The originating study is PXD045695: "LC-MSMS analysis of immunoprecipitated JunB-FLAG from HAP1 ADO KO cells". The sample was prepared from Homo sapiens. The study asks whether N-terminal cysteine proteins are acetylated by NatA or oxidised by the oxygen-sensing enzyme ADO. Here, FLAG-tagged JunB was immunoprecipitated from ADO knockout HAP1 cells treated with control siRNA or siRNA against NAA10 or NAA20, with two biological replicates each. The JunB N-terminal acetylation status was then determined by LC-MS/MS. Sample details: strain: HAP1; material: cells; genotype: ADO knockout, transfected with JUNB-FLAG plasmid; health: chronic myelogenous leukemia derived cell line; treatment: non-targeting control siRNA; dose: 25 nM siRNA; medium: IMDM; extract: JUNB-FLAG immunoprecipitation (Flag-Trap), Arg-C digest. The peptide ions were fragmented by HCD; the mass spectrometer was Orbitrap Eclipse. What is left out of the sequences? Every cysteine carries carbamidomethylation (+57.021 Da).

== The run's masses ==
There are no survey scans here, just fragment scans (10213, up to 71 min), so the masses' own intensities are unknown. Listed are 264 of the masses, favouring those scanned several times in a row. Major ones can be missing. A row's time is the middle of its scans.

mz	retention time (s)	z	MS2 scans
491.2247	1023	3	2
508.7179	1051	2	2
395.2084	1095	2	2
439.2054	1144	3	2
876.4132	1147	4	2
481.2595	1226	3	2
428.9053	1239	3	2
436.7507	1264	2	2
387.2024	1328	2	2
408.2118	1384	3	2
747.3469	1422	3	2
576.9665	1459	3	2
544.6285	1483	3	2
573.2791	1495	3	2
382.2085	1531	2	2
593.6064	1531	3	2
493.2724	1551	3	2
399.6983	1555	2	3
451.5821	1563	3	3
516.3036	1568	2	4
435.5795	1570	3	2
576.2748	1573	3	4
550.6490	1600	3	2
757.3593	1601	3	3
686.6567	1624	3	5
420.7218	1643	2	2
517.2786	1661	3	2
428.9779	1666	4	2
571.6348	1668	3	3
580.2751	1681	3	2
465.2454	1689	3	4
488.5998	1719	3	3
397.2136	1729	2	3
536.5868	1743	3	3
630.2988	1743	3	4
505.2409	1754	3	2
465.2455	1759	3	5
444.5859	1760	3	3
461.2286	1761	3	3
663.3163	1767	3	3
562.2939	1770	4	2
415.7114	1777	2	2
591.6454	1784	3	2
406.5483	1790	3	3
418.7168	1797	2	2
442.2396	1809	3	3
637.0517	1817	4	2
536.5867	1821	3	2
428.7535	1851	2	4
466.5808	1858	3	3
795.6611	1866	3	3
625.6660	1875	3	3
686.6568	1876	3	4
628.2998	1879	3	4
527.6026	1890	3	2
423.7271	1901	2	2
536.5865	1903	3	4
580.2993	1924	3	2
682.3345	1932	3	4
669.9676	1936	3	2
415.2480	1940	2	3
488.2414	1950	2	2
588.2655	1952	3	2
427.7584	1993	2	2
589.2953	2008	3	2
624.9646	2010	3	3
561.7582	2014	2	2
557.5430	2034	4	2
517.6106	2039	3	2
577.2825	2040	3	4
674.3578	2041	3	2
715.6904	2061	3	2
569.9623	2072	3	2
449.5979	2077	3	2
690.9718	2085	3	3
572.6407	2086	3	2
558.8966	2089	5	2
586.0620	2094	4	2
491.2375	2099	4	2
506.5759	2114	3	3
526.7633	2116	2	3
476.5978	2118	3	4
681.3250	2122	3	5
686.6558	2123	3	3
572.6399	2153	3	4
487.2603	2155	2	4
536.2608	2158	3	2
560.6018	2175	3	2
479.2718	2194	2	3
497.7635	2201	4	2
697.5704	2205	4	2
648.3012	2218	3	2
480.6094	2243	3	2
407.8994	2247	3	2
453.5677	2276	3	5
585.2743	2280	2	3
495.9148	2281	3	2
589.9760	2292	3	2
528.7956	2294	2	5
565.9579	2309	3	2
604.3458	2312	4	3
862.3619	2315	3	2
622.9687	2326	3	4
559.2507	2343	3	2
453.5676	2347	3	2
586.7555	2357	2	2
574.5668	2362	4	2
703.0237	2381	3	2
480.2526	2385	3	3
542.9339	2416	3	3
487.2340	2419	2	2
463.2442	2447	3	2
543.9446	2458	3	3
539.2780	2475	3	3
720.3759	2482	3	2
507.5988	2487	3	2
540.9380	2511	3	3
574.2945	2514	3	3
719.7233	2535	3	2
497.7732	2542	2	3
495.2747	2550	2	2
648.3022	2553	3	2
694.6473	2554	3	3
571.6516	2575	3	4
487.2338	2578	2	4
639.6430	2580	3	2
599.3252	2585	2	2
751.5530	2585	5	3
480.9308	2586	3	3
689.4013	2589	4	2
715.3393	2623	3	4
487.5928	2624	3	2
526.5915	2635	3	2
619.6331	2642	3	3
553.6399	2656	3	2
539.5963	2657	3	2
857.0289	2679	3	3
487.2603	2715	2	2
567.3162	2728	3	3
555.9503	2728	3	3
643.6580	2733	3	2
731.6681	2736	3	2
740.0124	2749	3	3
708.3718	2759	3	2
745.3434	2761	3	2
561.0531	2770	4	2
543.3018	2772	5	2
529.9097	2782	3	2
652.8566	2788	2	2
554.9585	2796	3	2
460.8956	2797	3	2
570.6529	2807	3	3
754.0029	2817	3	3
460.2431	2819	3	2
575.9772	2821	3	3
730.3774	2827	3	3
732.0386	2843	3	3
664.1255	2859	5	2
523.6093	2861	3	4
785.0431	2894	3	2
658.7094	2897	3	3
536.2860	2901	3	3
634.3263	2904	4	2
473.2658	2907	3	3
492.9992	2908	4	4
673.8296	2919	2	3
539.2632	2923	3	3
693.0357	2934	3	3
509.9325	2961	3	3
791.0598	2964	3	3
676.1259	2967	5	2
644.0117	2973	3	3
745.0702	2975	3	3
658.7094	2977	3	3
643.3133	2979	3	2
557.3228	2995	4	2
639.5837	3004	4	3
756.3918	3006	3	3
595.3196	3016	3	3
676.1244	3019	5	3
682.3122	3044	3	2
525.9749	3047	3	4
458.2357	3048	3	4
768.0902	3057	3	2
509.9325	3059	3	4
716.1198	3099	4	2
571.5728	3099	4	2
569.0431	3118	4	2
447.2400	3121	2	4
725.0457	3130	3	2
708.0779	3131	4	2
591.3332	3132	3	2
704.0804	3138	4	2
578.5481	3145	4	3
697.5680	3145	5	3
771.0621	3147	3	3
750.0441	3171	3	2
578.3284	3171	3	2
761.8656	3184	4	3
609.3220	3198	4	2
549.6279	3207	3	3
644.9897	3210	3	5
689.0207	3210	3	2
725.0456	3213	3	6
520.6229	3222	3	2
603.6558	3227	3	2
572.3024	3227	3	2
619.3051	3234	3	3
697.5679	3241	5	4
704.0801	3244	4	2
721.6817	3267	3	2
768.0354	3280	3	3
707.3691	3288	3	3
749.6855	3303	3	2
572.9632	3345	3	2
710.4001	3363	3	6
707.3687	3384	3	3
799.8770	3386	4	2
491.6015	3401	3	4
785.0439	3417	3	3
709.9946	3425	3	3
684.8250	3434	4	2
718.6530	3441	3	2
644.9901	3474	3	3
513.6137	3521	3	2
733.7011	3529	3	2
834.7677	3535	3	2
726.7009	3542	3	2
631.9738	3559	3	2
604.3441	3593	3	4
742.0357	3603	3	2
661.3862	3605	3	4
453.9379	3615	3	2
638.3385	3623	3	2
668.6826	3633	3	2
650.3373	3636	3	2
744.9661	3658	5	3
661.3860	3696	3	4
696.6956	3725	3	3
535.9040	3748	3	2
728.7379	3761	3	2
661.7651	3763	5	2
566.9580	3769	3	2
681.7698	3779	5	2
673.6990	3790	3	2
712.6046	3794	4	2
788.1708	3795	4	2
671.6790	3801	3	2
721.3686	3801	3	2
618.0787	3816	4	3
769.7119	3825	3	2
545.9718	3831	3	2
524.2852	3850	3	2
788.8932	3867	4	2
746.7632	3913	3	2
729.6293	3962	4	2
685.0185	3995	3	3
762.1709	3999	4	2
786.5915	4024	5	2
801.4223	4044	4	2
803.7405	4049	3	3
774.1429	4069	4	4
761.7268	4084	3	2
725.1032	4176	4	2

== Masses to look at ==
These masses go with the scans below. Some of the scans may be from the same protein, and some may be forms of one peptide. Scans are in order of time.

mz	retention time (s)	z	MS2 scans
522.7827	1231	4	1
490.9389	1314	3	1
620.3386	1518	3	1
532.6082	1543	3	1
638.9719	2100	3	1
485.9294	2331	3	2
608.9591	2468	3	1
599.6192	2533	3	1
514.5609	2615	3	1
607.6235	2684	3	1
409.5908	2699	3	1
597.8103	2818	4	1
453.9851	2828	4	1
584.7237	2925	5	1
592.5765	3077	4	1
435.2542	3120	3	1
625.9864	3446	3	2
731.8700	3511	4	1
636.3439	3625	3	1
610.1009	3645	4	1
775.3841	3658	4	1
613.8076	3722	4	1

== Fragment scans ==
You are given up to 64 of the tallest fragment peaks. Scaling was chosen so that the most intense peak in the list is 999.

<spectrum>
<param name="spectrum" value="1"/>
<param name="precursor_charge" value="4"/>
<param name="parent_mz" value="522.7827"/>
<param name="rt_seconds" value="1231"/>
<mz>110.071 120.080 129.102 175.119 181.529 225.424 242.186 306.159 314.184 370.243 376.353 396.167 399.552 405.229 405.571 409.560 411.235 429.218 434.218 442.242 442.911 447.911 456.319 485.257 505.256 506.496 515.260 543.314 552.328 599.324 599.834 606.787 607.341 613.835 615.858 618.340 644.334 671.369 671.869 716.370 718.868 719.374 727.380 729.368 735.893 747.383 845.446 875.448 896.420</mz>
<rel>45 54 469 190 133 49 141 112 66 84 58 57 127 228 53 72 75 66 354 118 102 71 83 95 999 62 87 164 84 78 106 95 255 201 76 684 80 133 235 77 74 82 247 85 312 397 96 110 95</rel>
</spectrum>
Fragment ions: 175.119 y1; 242.186 b2; 306.159 y2; 370.243 b3; 405.229 b10(3+); 429.218 y7-H2O(2+); 434.218 y3; 447.911 b11(3+); 505.256 y4; 543.314 b9(2+); 607.341 b10(2+); 618.340 y5; 671.369 b11(2+); 727.380 b12-NH3(2+); 729.368 y6-H2O; 735.893 b12(2+); 747.383 y6; 875.448 y7
Candidate: LKQKAKEMQQQELAQMR (99%)
From: Transcription initiation factor TFIID subunit 4 (TAF4, O00268)

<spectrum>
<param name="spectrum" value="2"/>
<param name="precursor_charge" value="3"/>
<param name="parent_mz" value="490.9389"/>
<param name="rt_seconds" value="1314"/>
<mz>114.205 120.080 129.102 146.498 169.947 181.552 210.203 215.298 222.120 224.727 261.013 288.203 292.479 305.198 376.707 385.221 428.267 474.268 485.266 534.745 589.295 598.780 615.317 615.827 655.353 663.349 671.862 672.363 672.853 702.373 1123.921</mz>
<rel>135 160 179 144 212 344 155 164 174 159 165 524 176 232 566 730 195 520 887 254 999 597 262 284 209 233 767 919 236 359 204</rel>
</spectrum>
Fragment ions: 288.203 y2; 376.707 b6-NH3(2+); 385.221 b6(2+); 474.268 y4; 485.266 prec-NH3(3+); 589.295 y5; 615.317 y10(2+); 663.349 y11-NH3(2+); 671.862 y11(2+); 672.363 y11(2+) M+1; 702.373 y6
Candidate: KLRQQDLDGELR (99%)
From: Cell division cycle 5-like protein (CDC5L, Q99459)

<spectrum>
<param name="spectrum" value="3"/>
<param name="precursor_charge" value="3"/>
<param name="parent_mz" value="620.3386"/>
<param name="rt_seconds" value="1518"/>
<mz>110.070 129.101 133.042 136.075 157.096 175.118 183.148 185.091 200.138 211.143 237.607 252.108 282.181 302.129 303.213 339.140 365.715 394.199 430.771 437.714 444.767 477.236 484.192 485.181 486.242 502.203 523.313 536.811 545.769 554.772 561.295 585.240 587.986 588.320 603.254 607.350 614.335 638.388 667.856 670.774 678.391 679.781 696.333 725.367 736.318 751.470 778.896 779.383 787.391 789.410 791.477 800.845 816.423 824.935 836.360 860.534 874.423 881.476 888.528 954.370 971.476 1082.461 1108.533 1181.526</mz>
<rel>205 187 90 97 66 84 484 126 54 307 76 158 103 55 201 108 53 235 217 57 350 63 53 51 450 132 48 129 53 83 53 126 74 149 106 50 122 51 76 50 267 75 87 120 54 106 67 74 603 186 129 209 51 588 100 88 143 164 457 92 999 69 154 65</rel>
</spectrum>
Fragment ions: 110.070 H immonium; 157.096 int(PS-CO); 175.118 y1; 183.148 a2; 185.091 int(PS); 200.138 int(AK); 211.143 b2; 282.181 b3; 303.213 y2; 394.199 y6(2+); 437.714 y7(2+); 444.767 b8(2+); 477.236 y8-H2O(2+); 486.242 y8(2+); 536.811 b10(2+); 545.769 y9-H2O(2+); 554.772 y9(2+); 561.295 y4; 587.986 y15(3+); 588.320 y15(3+) M+1; 614.335 prec-H2O(3+); 638.388 b6; 667.856 y11(2+); 725.367 y12(2+); 751.470 b7; 778.896 b14(2+); 787.391 y6; 789.410 y13(2+); 816.423 y14-NH3(2+); 824.935 y14(2+); 860.534 a8; 874.423 y7; 881.476 y15(2+); 888.528 b8; 971.476 y8; 1108.533 y9
Candidate: PLAKDLLHPSPEEEKR (99%)
From: Small ribosomal subunit protein eS27 (RPS27, P42677)

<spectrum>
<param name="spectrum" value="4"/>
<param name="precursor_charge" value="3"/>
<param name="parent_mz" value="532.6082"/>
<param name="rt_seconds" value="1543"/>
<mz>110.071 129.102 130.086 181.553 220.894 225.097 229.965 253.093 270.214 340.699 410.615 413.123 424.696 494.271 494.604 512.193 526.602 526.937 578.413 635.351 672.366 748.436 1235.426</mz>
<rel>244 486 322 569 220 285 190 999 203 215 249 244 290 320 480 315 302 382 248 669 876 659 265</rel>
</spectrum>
Fragment ions: 110.071 H immonium; 129.102 y1-H2O; 130.086 y1-NH3; 225.097 a2; 253.093 b2; 413.123 b3; 424.696 b7(2+); 512.193 b4; 526.602 prec-H2O(3+); 526.937 prec-NH3(3+); 635.351 y5; 672.366 y11(2+); 748.436 y6
Candidate: DHCVAHKLFNNLK (90%)
From: Cytochrome b-c1 complex subunit 6, mitochondrial (UQCRH, P07919) (or a close relative)

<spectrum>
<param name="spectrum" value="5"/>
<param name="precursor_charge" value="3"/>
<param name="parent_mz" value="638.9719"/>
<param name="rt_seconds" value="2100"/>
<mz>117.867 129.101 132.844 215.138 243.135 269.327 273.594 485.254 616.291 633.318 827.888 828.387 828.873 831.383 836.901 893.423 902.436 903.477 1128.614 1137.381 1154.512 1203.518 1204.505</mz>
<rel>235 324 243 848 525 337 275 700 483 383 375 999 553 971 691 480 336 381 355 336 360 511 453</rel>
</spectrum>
Fragment ions: 215.138 a2; 243.135 b2; 485.254 y3; 616.291 y4; 827.888 y13-H2O(2+); 828.387 y13-NH3(2+); 831.383 y6; 836.901 y13(2+); 1203.518 y9
Candidate: LEQNVKNEESQMFYR (90%)
From: FAST kinase domain-containing protein 3, mitochondrial (FASTKD3, Q14CZ7)

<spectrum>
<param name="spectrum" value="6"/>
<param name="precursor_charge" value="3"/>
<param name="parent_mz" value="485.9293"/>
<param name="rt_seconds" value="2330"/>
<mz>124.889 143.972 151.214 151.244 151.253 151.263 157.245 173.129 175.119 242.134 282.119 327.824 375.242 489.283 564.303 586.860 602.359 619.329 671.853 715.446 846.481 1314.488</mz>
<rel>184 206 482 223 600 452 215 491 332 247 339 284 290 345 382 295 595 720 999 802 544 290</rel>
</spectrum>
Fragment ions: 173.129 a2; 175.119 y1; 282.119 int(SGH); 375.242 y3; 489.283 y4; 564.303 y10(2+); 602.359 y5; 619.329 y11-H2O(2+); 671.853 y12(2+); 715.446 y6; 846.481 y7
Candidate: LSQSGHMLLNLSR (99%)
From: E3 SUMO-protein ligase RanBP2 (RANBP2, P49792) (or a close relative)

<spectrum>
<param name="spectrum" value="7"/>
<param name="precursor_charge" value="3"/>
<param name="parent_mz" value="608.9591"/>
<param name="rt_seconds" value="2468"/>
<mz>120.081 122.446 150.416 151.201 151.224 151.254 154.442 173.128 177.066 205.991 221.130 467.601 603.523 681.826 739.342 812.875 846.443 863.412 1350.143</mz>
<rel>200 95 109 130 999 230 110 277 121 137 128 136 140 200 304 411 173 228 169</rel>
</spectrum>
Fragment ions: 120.081 F immonium; 173.128 a2; 681.826 y12(2+); 739.342 y13(2+); 812.875 y14(2+); 846.443 y7; 863.412 y15(2+)
Candidate: VTFDAEAMNKESPMVR (90%)
From: Telomerase-binding protein EST1A (SMG6, Q86US8)

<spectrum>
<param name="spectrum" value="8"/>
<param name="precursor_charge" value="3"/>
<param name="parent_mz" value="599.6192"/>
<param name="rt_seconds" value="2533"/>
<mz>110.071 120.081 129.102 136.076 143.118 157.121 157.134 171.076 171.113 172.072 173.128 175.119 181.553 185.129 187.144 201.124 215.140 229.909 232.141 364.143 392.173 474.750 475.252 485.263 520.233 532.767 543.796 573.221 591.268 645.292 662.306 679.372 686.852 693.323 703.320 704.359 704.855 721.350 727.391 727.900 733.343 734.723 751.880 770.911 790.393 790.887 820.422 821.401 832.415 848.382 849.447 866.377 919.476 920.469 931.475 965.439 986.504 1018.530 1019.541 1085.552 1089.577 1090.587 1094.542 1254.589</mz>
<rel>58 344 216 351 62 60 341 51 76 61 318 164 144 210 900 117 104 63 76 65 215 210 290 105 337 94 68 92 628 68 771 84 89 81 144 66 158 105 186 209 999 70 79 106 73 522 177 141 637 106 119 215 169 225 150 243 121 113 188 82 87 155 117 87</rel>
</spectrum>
Fragment ions: 136.076 Y immonium; 143.118 int(VA-CO); 157.134 a2; 171.113 int(VA); 175.119 y1; 185.129 b2; 232.141 y2; 392.173 y3; 520.233 y4; 591.268 y5; 662.306 y6; 703.320 b6; 733.343 y7; 832.415 y8; 866.377 b7; 931.475 y9; 965.439 b8; 1094.542 y10; 1254.589 y11
Candidate: AIETQCYVVAAAQCGR (99%)
From: Deaminated glutathione amidase (NIT1, Q86X76)

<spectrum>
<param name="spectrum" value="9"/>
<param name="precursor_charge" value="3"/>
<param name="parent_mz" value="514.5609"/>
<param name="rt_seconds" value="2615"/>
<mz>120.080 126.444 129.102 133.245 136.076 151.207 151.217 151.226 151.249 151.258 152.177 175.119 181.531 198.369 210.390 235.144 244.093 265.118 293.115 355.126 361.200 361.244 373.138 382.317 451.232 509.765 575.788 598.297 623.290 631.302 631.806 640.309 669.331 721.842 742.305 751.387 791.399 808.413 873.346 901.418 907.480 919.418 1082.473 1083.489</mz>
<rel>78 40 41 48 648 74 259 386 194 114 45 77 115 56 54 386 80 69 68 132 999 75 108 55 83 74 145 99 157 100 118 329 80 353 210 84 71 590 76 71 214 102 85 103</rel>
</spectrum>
Fragment ions: 120.080 F immonium; 175.119 y1; 451.232 y3; 598.297 y4; 669.331 y5; 742.305 b6; 873.346 b7
Candidate: RPEEDDMAFFER (90%)
From: Protein FAM221A (FAM221A, A4D161)

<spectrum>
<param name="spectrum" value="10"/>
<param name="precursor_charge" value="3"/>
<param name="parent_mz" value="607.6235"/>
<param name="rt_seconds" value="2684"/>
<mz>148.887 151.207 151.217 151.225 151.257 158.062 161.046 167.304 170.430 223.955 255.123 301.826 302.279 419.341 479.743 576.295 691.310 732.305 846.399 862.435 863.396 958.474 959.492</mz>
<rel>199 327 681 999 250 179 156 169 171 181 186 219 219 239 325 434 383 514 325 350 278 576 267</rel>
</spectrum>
Fragment ions: 479.743 y8(2+); 576.295 y4; 691.310 y5; 732.305 b6-H2O; 846.399 y14(2+); 863.396 b7; 958.474 y8
Candidate: EPQHEELPGLDSQWR (90%)
From: Ubiquitin carboxyl-terminal hydrolase 11 (USP11, P51784)

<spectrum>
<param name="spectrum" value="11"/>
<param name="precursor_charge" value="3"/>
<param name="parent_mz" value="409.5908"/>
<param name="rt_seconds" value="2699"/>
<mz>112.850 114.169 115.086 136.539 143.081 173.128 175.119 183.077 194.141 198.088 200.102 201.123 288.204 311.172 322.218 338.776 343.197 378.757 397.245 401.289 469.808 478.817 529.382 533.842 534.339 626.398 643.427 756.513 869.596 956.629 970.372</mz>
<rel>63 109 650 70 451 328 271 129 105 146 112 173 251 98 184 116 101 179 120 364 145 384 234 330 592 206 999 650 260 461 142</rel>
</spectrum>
Fragment ions: 115.086 a2; 143.081 b2; 173.128 int(SL-CO); 175.119 y1; 200.102 int(AQ); 201.123 int(SL); 288.204 y2; 322.218 y5(2+); 378.757 y6(2+); 401.289 y3; 469.808 y8-H2O(2+); 478.817 y8(2+); 529.382 y4; 533.842 y9-H2O(2+); 534.339 y9-NH3(2+); 626.398 y5-NH3; 643.427 y5; 756.513 y6; 869.596 y7; 956.629 y8
Candidate: AAQSLLNKLIR (99%)
From: ATP-dependent RNA helicase DDX19A (DDX19A, Q9NUU7) (or a close relative)

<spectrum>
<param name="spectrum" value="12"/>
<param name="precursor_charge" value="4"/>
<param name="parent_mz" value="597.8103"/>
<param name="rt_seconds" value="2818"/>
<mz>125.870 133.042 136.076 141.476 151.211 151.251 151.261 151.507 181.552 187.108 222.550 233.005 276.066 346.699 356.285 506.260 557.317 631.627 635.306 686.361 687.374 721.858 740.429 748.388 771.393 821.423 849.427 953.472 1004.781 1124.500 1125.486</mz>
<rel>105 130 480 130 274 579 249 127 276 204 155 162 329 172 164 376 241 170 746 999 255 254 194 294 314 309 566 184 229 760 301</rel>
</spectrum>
Fragment ions: 133.042 C(cam) immonium; 506.260 y4; 635.306 y5; 748.388 y6; 771.393 b15(2+)
Candidate: SSTPRESPCGKIAVAVLEETTR (60%)
From: E3 SUMO-protein ligase RanBP2 (RANBP2, P49792) (or a close relative), if the peptide is right

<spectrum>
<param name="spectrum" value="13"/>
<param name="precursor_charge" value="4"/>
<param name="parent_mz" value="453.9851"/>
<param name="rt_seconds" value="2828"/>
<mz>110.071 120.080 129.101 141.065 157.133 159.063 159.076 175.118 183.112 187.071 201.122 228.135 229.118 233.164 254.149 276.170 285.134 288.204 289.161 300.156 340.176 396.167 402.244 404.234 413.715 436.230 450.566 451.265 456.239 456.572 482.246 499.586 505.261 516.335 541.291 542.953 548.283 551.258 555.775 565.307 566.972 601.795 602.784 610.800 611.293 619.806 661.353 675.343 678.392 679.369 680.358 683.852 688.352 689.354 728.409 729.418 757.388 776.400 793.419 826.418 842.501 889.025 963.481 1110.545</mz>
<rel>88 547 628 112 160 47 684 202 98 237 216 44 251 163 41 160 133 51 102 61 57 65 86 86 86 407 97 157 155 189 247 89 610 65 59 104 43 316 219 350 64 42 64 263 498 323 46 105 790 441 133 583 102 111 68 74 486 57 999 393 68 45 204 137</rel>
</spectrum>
Fragment ions: 110.071 H immonium; 120.080 F immonium; 159.076 a2; 175.118 y1; 187.071 b2; 276.170 int(FK); 285.134 int(FH); 289.161 y2; 300.156 b3; 340.176 y5(2+); 413.715 y6(2+); 436.230 y3; 456.239 y10(3+); 456.572 y10(3+) M+1; 482.246 y7(2+); 505.261 y11(3+); 541.291 int(KQFH); 542.953 y12(3+); 551.258 y4; 555.775 y8(2+); 610.800 y9-H2O(2+); 611.293 y9-NH3(2+); 619.806 y9(2+); 675.343 y10-NH3(2+); 683.852 y10(2+); 689.354 b11(2+); 757.388 y11(2+); 826.418 y6; 963.481 y7; 1110.545 y8
Candidate: DAIFKQFHFKDFNR (99%)
From: Pterin-4-alpha-carbinolamine dehydratase (PCBD1, P61457)
Another precursor seems to contribute: IDLNYLR, charge 2, m/z 453.76; its peaks: 229.118 b2; 288.204 y2; 451.265 y3; 565.307 y4; 678.392 y5; 793.419 y6

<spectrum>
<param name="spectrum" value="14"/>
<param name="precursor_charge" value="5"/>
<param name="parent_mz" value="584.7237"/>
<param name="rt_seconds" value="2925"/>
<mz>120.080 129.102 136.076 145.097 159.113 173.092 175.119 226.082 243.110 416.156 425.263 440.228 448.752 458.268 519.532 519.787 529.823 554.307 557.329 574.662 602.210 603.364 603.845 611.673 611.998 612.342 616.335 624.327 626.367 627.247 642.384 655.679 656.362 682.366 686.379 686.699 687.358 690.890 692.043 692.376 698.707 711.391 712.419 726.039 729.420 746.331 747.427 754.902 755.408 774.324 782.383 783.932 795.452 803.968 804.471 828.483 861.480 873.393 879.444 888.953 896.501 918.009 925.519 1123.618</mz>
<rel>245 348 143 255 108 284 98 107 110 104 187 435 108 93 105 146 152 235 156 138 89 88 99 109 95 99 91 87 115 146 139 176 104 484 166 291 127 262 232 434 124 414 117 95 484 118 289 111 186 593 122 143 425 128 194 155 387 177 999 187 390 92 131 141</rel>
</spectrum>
Fragment ions: 145.097 a2; 173.092 b2; 175.119 y1; 425.263 y3; 448.752 y7(2+); 554.307 y4; 574.662 y14(3+); 626.367 y10(2+); 642.384 b6; 682.366 y5; 690.890 y11(2+); 711.391 b7-H2O; 729.420 b7; 747.427 y12(2+); 795.452 y6; 803.968 y13(2+); 804.471 y13(2+) M+1; 828.483 b8; 861.480 y14(2+); 896.501 y7; 925.519 y15(2+); 1123.618 y9
Candidate: TAVKELSVQNQDLIEKNLTLQEHLR (99%)
From: Centrosomal protein of 85 kDa (CEP85, Q6P2H3)

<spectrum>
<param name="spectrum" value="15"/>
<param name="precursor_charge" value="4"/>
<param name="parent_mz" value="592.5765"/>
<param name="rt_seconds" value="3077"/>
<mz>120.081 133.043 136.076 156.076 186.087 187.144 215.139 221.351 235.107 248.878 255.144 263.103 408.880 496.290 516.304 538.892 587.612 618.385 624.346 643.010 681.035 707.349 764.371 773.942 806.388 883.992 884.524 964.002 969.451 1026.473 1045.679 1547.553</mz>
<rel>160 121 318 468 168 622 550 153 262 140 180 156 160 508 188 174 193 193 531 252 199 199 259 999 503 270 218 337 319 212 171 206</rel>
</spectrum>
Fragment ions: 120.081 F immonium; 133.043 C(cam) immonium; 136.076 Y immonium; 187.144 a2; 215.139 b2; 496.290 int(PNVGK); 516.304 y14(3+); 643.010 y17(3+); 773.942 y14(2+); 883.992 y16(2+); 964.002 y17(2+)
Candidate: TLLLCGYPNVGKSSFINKVTR (60%)
From: GTP-binding protein 4 (GTPBP4, Q9BZE4), if the peptide is right

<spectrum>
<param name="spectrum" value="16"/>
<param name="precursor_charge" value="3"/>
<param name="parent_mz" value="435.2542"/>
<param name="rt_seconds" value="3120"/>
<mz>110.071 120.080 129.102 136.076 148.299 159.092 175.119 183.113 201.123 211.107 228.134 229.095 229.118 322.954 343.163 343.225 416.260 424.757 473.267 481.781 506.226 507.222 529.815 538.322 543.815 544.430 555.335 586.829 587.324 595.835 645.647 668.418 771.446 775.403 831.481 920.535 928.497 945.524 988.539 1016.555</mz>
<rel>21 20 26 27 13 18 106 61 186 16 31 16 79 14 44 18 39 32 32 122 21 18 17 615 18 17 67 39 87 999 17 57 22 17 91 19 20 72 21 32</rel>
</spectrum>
Fragment ions: 136.076 Y immonium; 175.119 y1; 201.123 a2; 211.107 b2-H2O; 228.134 int(LN); 229.118 b2; 343.163 int(DLN); 343.225 y5(2+); 416.260 y3; 424.757 y6(2+); 473.267 y7-NH3(2+); 481.781 y7(2+); 506.226 int(DLNY); 529.815 y8-NH3(2+); 538.322 y8(2+); 555.335 y4-NH3; 586.829 y9-H2O(2+); 587.324 y9-NH3(2+); 595.835 y9(2+); 668.418 y5-NH3; 831.481 y6-NH3; 945.524 y7-NH3; 1016.555 b8
Candidate: IDLNYLRQLR (99%)
From: Deaminated glutathione amidase (NIT1, Q86X76)

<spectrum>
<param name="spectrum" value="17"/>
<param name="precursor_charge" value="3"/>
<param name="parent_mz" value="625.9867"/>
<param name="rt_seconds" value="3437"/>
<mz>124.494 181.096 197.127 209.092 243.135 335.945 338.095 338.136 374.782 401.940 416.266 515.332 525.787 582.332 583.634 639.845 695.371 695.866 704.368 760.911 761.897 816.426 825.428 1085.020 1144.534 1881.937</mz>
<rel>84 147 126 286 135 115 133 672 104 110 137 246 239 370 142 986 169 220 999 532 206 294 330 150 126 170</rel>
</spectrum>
Fragment ions: 209.092 b2-H2O; 243.135 int(EL); 338.136 b3-H2O; 416.266 y4; 515.332 y5; 525.787 y9(2+); 582.332 y10(2+); 639.845 y11(2+); 704.368 y12(2+); 760.911 y13(2+); 816.426 y14-H2O(2+); 825.428 y14(2+)
Candidate: EPELEDLTRYDVGAIR (99%)
From: E3 SUMO-protein ligase RanBP2 (RANBP2, P49792)

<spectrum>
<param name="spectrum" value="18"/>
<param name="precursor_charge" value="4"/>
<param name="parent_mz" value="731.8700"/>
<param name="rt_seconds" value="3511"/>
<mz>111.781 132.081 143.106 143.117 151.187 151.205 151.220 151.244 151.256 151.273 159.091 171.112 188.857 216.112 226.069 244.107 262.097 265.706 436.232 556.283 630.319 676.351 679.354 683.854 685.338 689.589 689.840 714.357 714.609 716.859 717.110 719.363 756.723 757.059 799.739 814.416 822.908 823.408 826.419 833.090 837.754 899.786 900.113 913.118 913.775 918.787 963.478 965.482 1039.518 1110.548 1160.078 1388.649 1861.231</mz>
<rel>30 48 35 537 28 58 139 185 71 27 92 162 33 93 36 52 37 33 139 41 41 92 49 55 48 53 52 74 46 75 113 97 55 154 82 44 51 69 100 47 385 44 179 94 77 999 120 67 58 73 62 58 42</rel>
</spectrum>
Against scan 13, the neutral mass is about 1111.54 Da heavier. Shared peaks include that scan's y3, y6, y7, y8 and y10(2+).
Fragment ions: 143.117 a2; 159.091 W immonium; 171.112 b2; 216.112 int(GW-CO); 244.107 int(GW); 436.232 y3; 679.354 y5; 683.854 y10(2+); 756.723 y18(3+); 799.739 y19(3+); 826.419 y6; 837.754 y20(3+); 899.786 y21(3+); 918.787 y22(3+); 963.478 y7; 1110.548 y8
Candidate: AVGWNELEGRDAIFKQFHFKDFNR (90%)
From: Pterin-4-alpha-carbinolamine dehydratase (PCBD1, P61457)

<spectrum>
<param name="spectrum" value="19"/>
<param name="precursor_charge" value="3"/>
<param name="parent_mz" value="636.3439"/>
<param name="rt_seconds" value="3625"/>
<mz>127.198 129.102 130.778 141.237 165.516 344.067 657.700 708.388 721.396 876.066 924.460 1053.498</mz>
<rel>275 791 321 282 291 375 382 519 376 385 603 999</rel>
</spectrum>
Fragment ions: 708.388 y5; 924.460 y7; 1053.498 y8
Candidate: KVVKWNVEDTFSWLR (60%)
From: mRNA (2'-O-methyladenosine-N(6)-)-methyltransferase (PCIF1, Q9H4Z3), if the peptide is right

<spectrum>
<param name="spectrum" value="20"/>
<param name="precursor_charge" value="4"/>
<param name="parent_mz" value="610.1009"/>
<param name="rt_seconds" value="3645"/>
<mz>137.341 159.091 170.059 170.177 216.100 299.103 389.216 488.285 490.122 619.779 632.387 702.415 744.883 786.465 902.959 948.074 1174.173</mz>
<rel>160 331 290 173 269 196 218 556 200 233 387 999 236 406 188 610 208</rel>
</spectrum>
Fragment ions: 159.091 W immonium; 216.100 int(SQ); 389.216 y3; 488.285 y4; 632.387 y17(3+); 702.415 y6; 786.465 y14(2+); 948.074 y17(2+)
Candidate: WEQVPLIKEKLSQGVTLVVDR (90%)
From: Thymidylate kinase (DTYMK, P23919)

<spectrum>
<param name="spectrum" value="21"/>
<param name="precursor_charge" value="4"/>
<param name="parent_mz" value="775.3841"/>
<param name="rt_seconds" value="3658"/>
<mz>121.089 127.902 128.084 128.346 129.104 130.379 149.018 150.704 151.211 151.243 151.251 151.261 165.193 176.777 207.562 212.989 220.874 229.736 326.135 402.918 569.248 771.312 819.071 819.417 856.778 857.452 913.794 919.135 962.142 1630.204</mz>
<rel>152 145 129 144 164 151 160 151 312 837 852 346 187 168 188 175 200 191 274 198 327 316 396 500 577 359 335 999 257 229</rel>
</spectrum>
Fragment ions: no ion series assigned
Candidate: unidentified

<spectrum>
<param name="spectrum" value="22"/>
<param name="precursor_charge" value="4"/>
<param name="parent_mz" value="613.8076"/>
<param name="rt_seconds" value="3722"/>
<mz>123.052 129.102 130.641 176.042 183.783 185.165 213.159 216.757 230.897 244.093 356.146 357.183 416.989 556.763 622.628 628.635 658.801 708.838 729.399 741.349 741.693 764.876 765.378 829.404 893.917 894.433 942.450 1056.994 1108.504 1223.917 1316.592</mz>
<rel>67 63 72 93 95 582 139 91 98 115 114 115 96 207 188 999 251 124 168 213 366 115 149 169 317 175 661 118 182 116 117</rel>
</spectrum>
Fragment ions: 185.165 a2; 213.159 b2; 244.093 int(QD); 356.146 int(PEE); 628.635 y15(3+); 658.801 y10(2+); 764.876 y12(2+); 765.378 y12(2+) M+1; 829.404 y13(2+); 893.917 y14(2+); 942.450 y15(2+); 1108.504 y8; 1316.592 y10
Candidate: LVQDLPEELVHAGWEKCWSR (90%)
From: mRNA (2'-O-methyladenosine-N(6)-)-methyltransferase (PCIF1, Q9H4Z3)

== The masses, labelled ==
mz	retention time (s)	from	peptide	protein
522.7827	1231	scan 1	LKQKAKEMQQQELAQMR	TAF4
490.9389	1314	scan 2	KLRQQDLDGELR	CDC5L
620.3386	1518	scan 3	PLAKDLLHPSPEEEKR	RPS27
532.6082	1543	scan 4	DHCVAHKLFNNLK	UQCRH (or a close relative)
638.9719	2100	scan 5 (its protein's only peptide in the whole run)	LEQNVKNEESQMFYR	FASTKD3 (rests on one peptide)
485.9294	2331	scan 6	LSQSGHMLLNLSR	RANBP2 (or a close relative)
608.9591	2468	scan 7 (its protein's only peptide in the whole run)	VTFDAEAMNKESPMVR	SMG6 (rests on one peptide)
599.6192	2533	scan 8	AIETQCYVVAAAQCGR	NIT1
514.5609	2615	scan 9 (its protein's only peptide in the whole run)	RPEEDDMAFFER	FAM221A (rests on one peptide)
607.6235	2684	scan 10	EPQHEELPGLDSQWR	USP11
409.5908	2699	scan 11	AAQSLLNKLIR	DDX19A (or a close relative)
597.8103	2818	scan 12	SSTPRESPCGKIAVAVLEETTR (uncertain)	RANBP2 (or a close relative), if the peptide is right
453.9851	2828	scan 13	DAIFKQFHFKDFNR	PCBD1
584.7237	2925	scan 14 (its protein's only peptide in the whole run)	TAVKELSVQNQDLIEKNLTLQEHLR	CEP85 (rests on one peptide)
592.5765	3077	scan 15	TLLLCGYPNVGKSSFINKVTR (uncertain)	GTPBP4, if the peptide is right
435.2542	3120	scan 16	IDLNYLRQLR	NIT1
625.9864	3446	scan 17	EPELEDLTRYDVGAIR	RANBP2
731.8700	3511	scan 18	AVGWNELEGRDAIFKQFHFKDFNR	PCBD1
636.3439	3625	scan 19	KVVKWNVEDTFSWLR (uncertain)	PCIF1, if the peptide is right
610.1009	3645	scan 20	WEQVPLIKEKLSQGVTLVVDR	DTYMK
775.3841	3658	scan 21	unlabelled	-
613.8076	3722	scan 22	LVQDLPEELVHAGWEKCWSR	PCIF1

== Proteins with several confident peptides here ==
- Scans 6 and 17: 2 peptides of E3 SUMO-protein ligase RanBP2 (RANBP2, P49792). These scans cover residues 351-363 and 413-428 of its 3224 residues. 1 of the peptides could also come from a close relative. Scan 12 may belong here too.
- Scans 8 and 16: 2 peptides of Deaminated glutathione amidase (NIT1, Q86X76). These scans cover residues 246-261 and 296-305 of its 327 residues.
- Scans 13 and 18: 2 peptides of Pterin-4-alpha-carbinolamine dehydratase (PCBD1, P61457). These scans cover residues 22-45 of its 104 residues.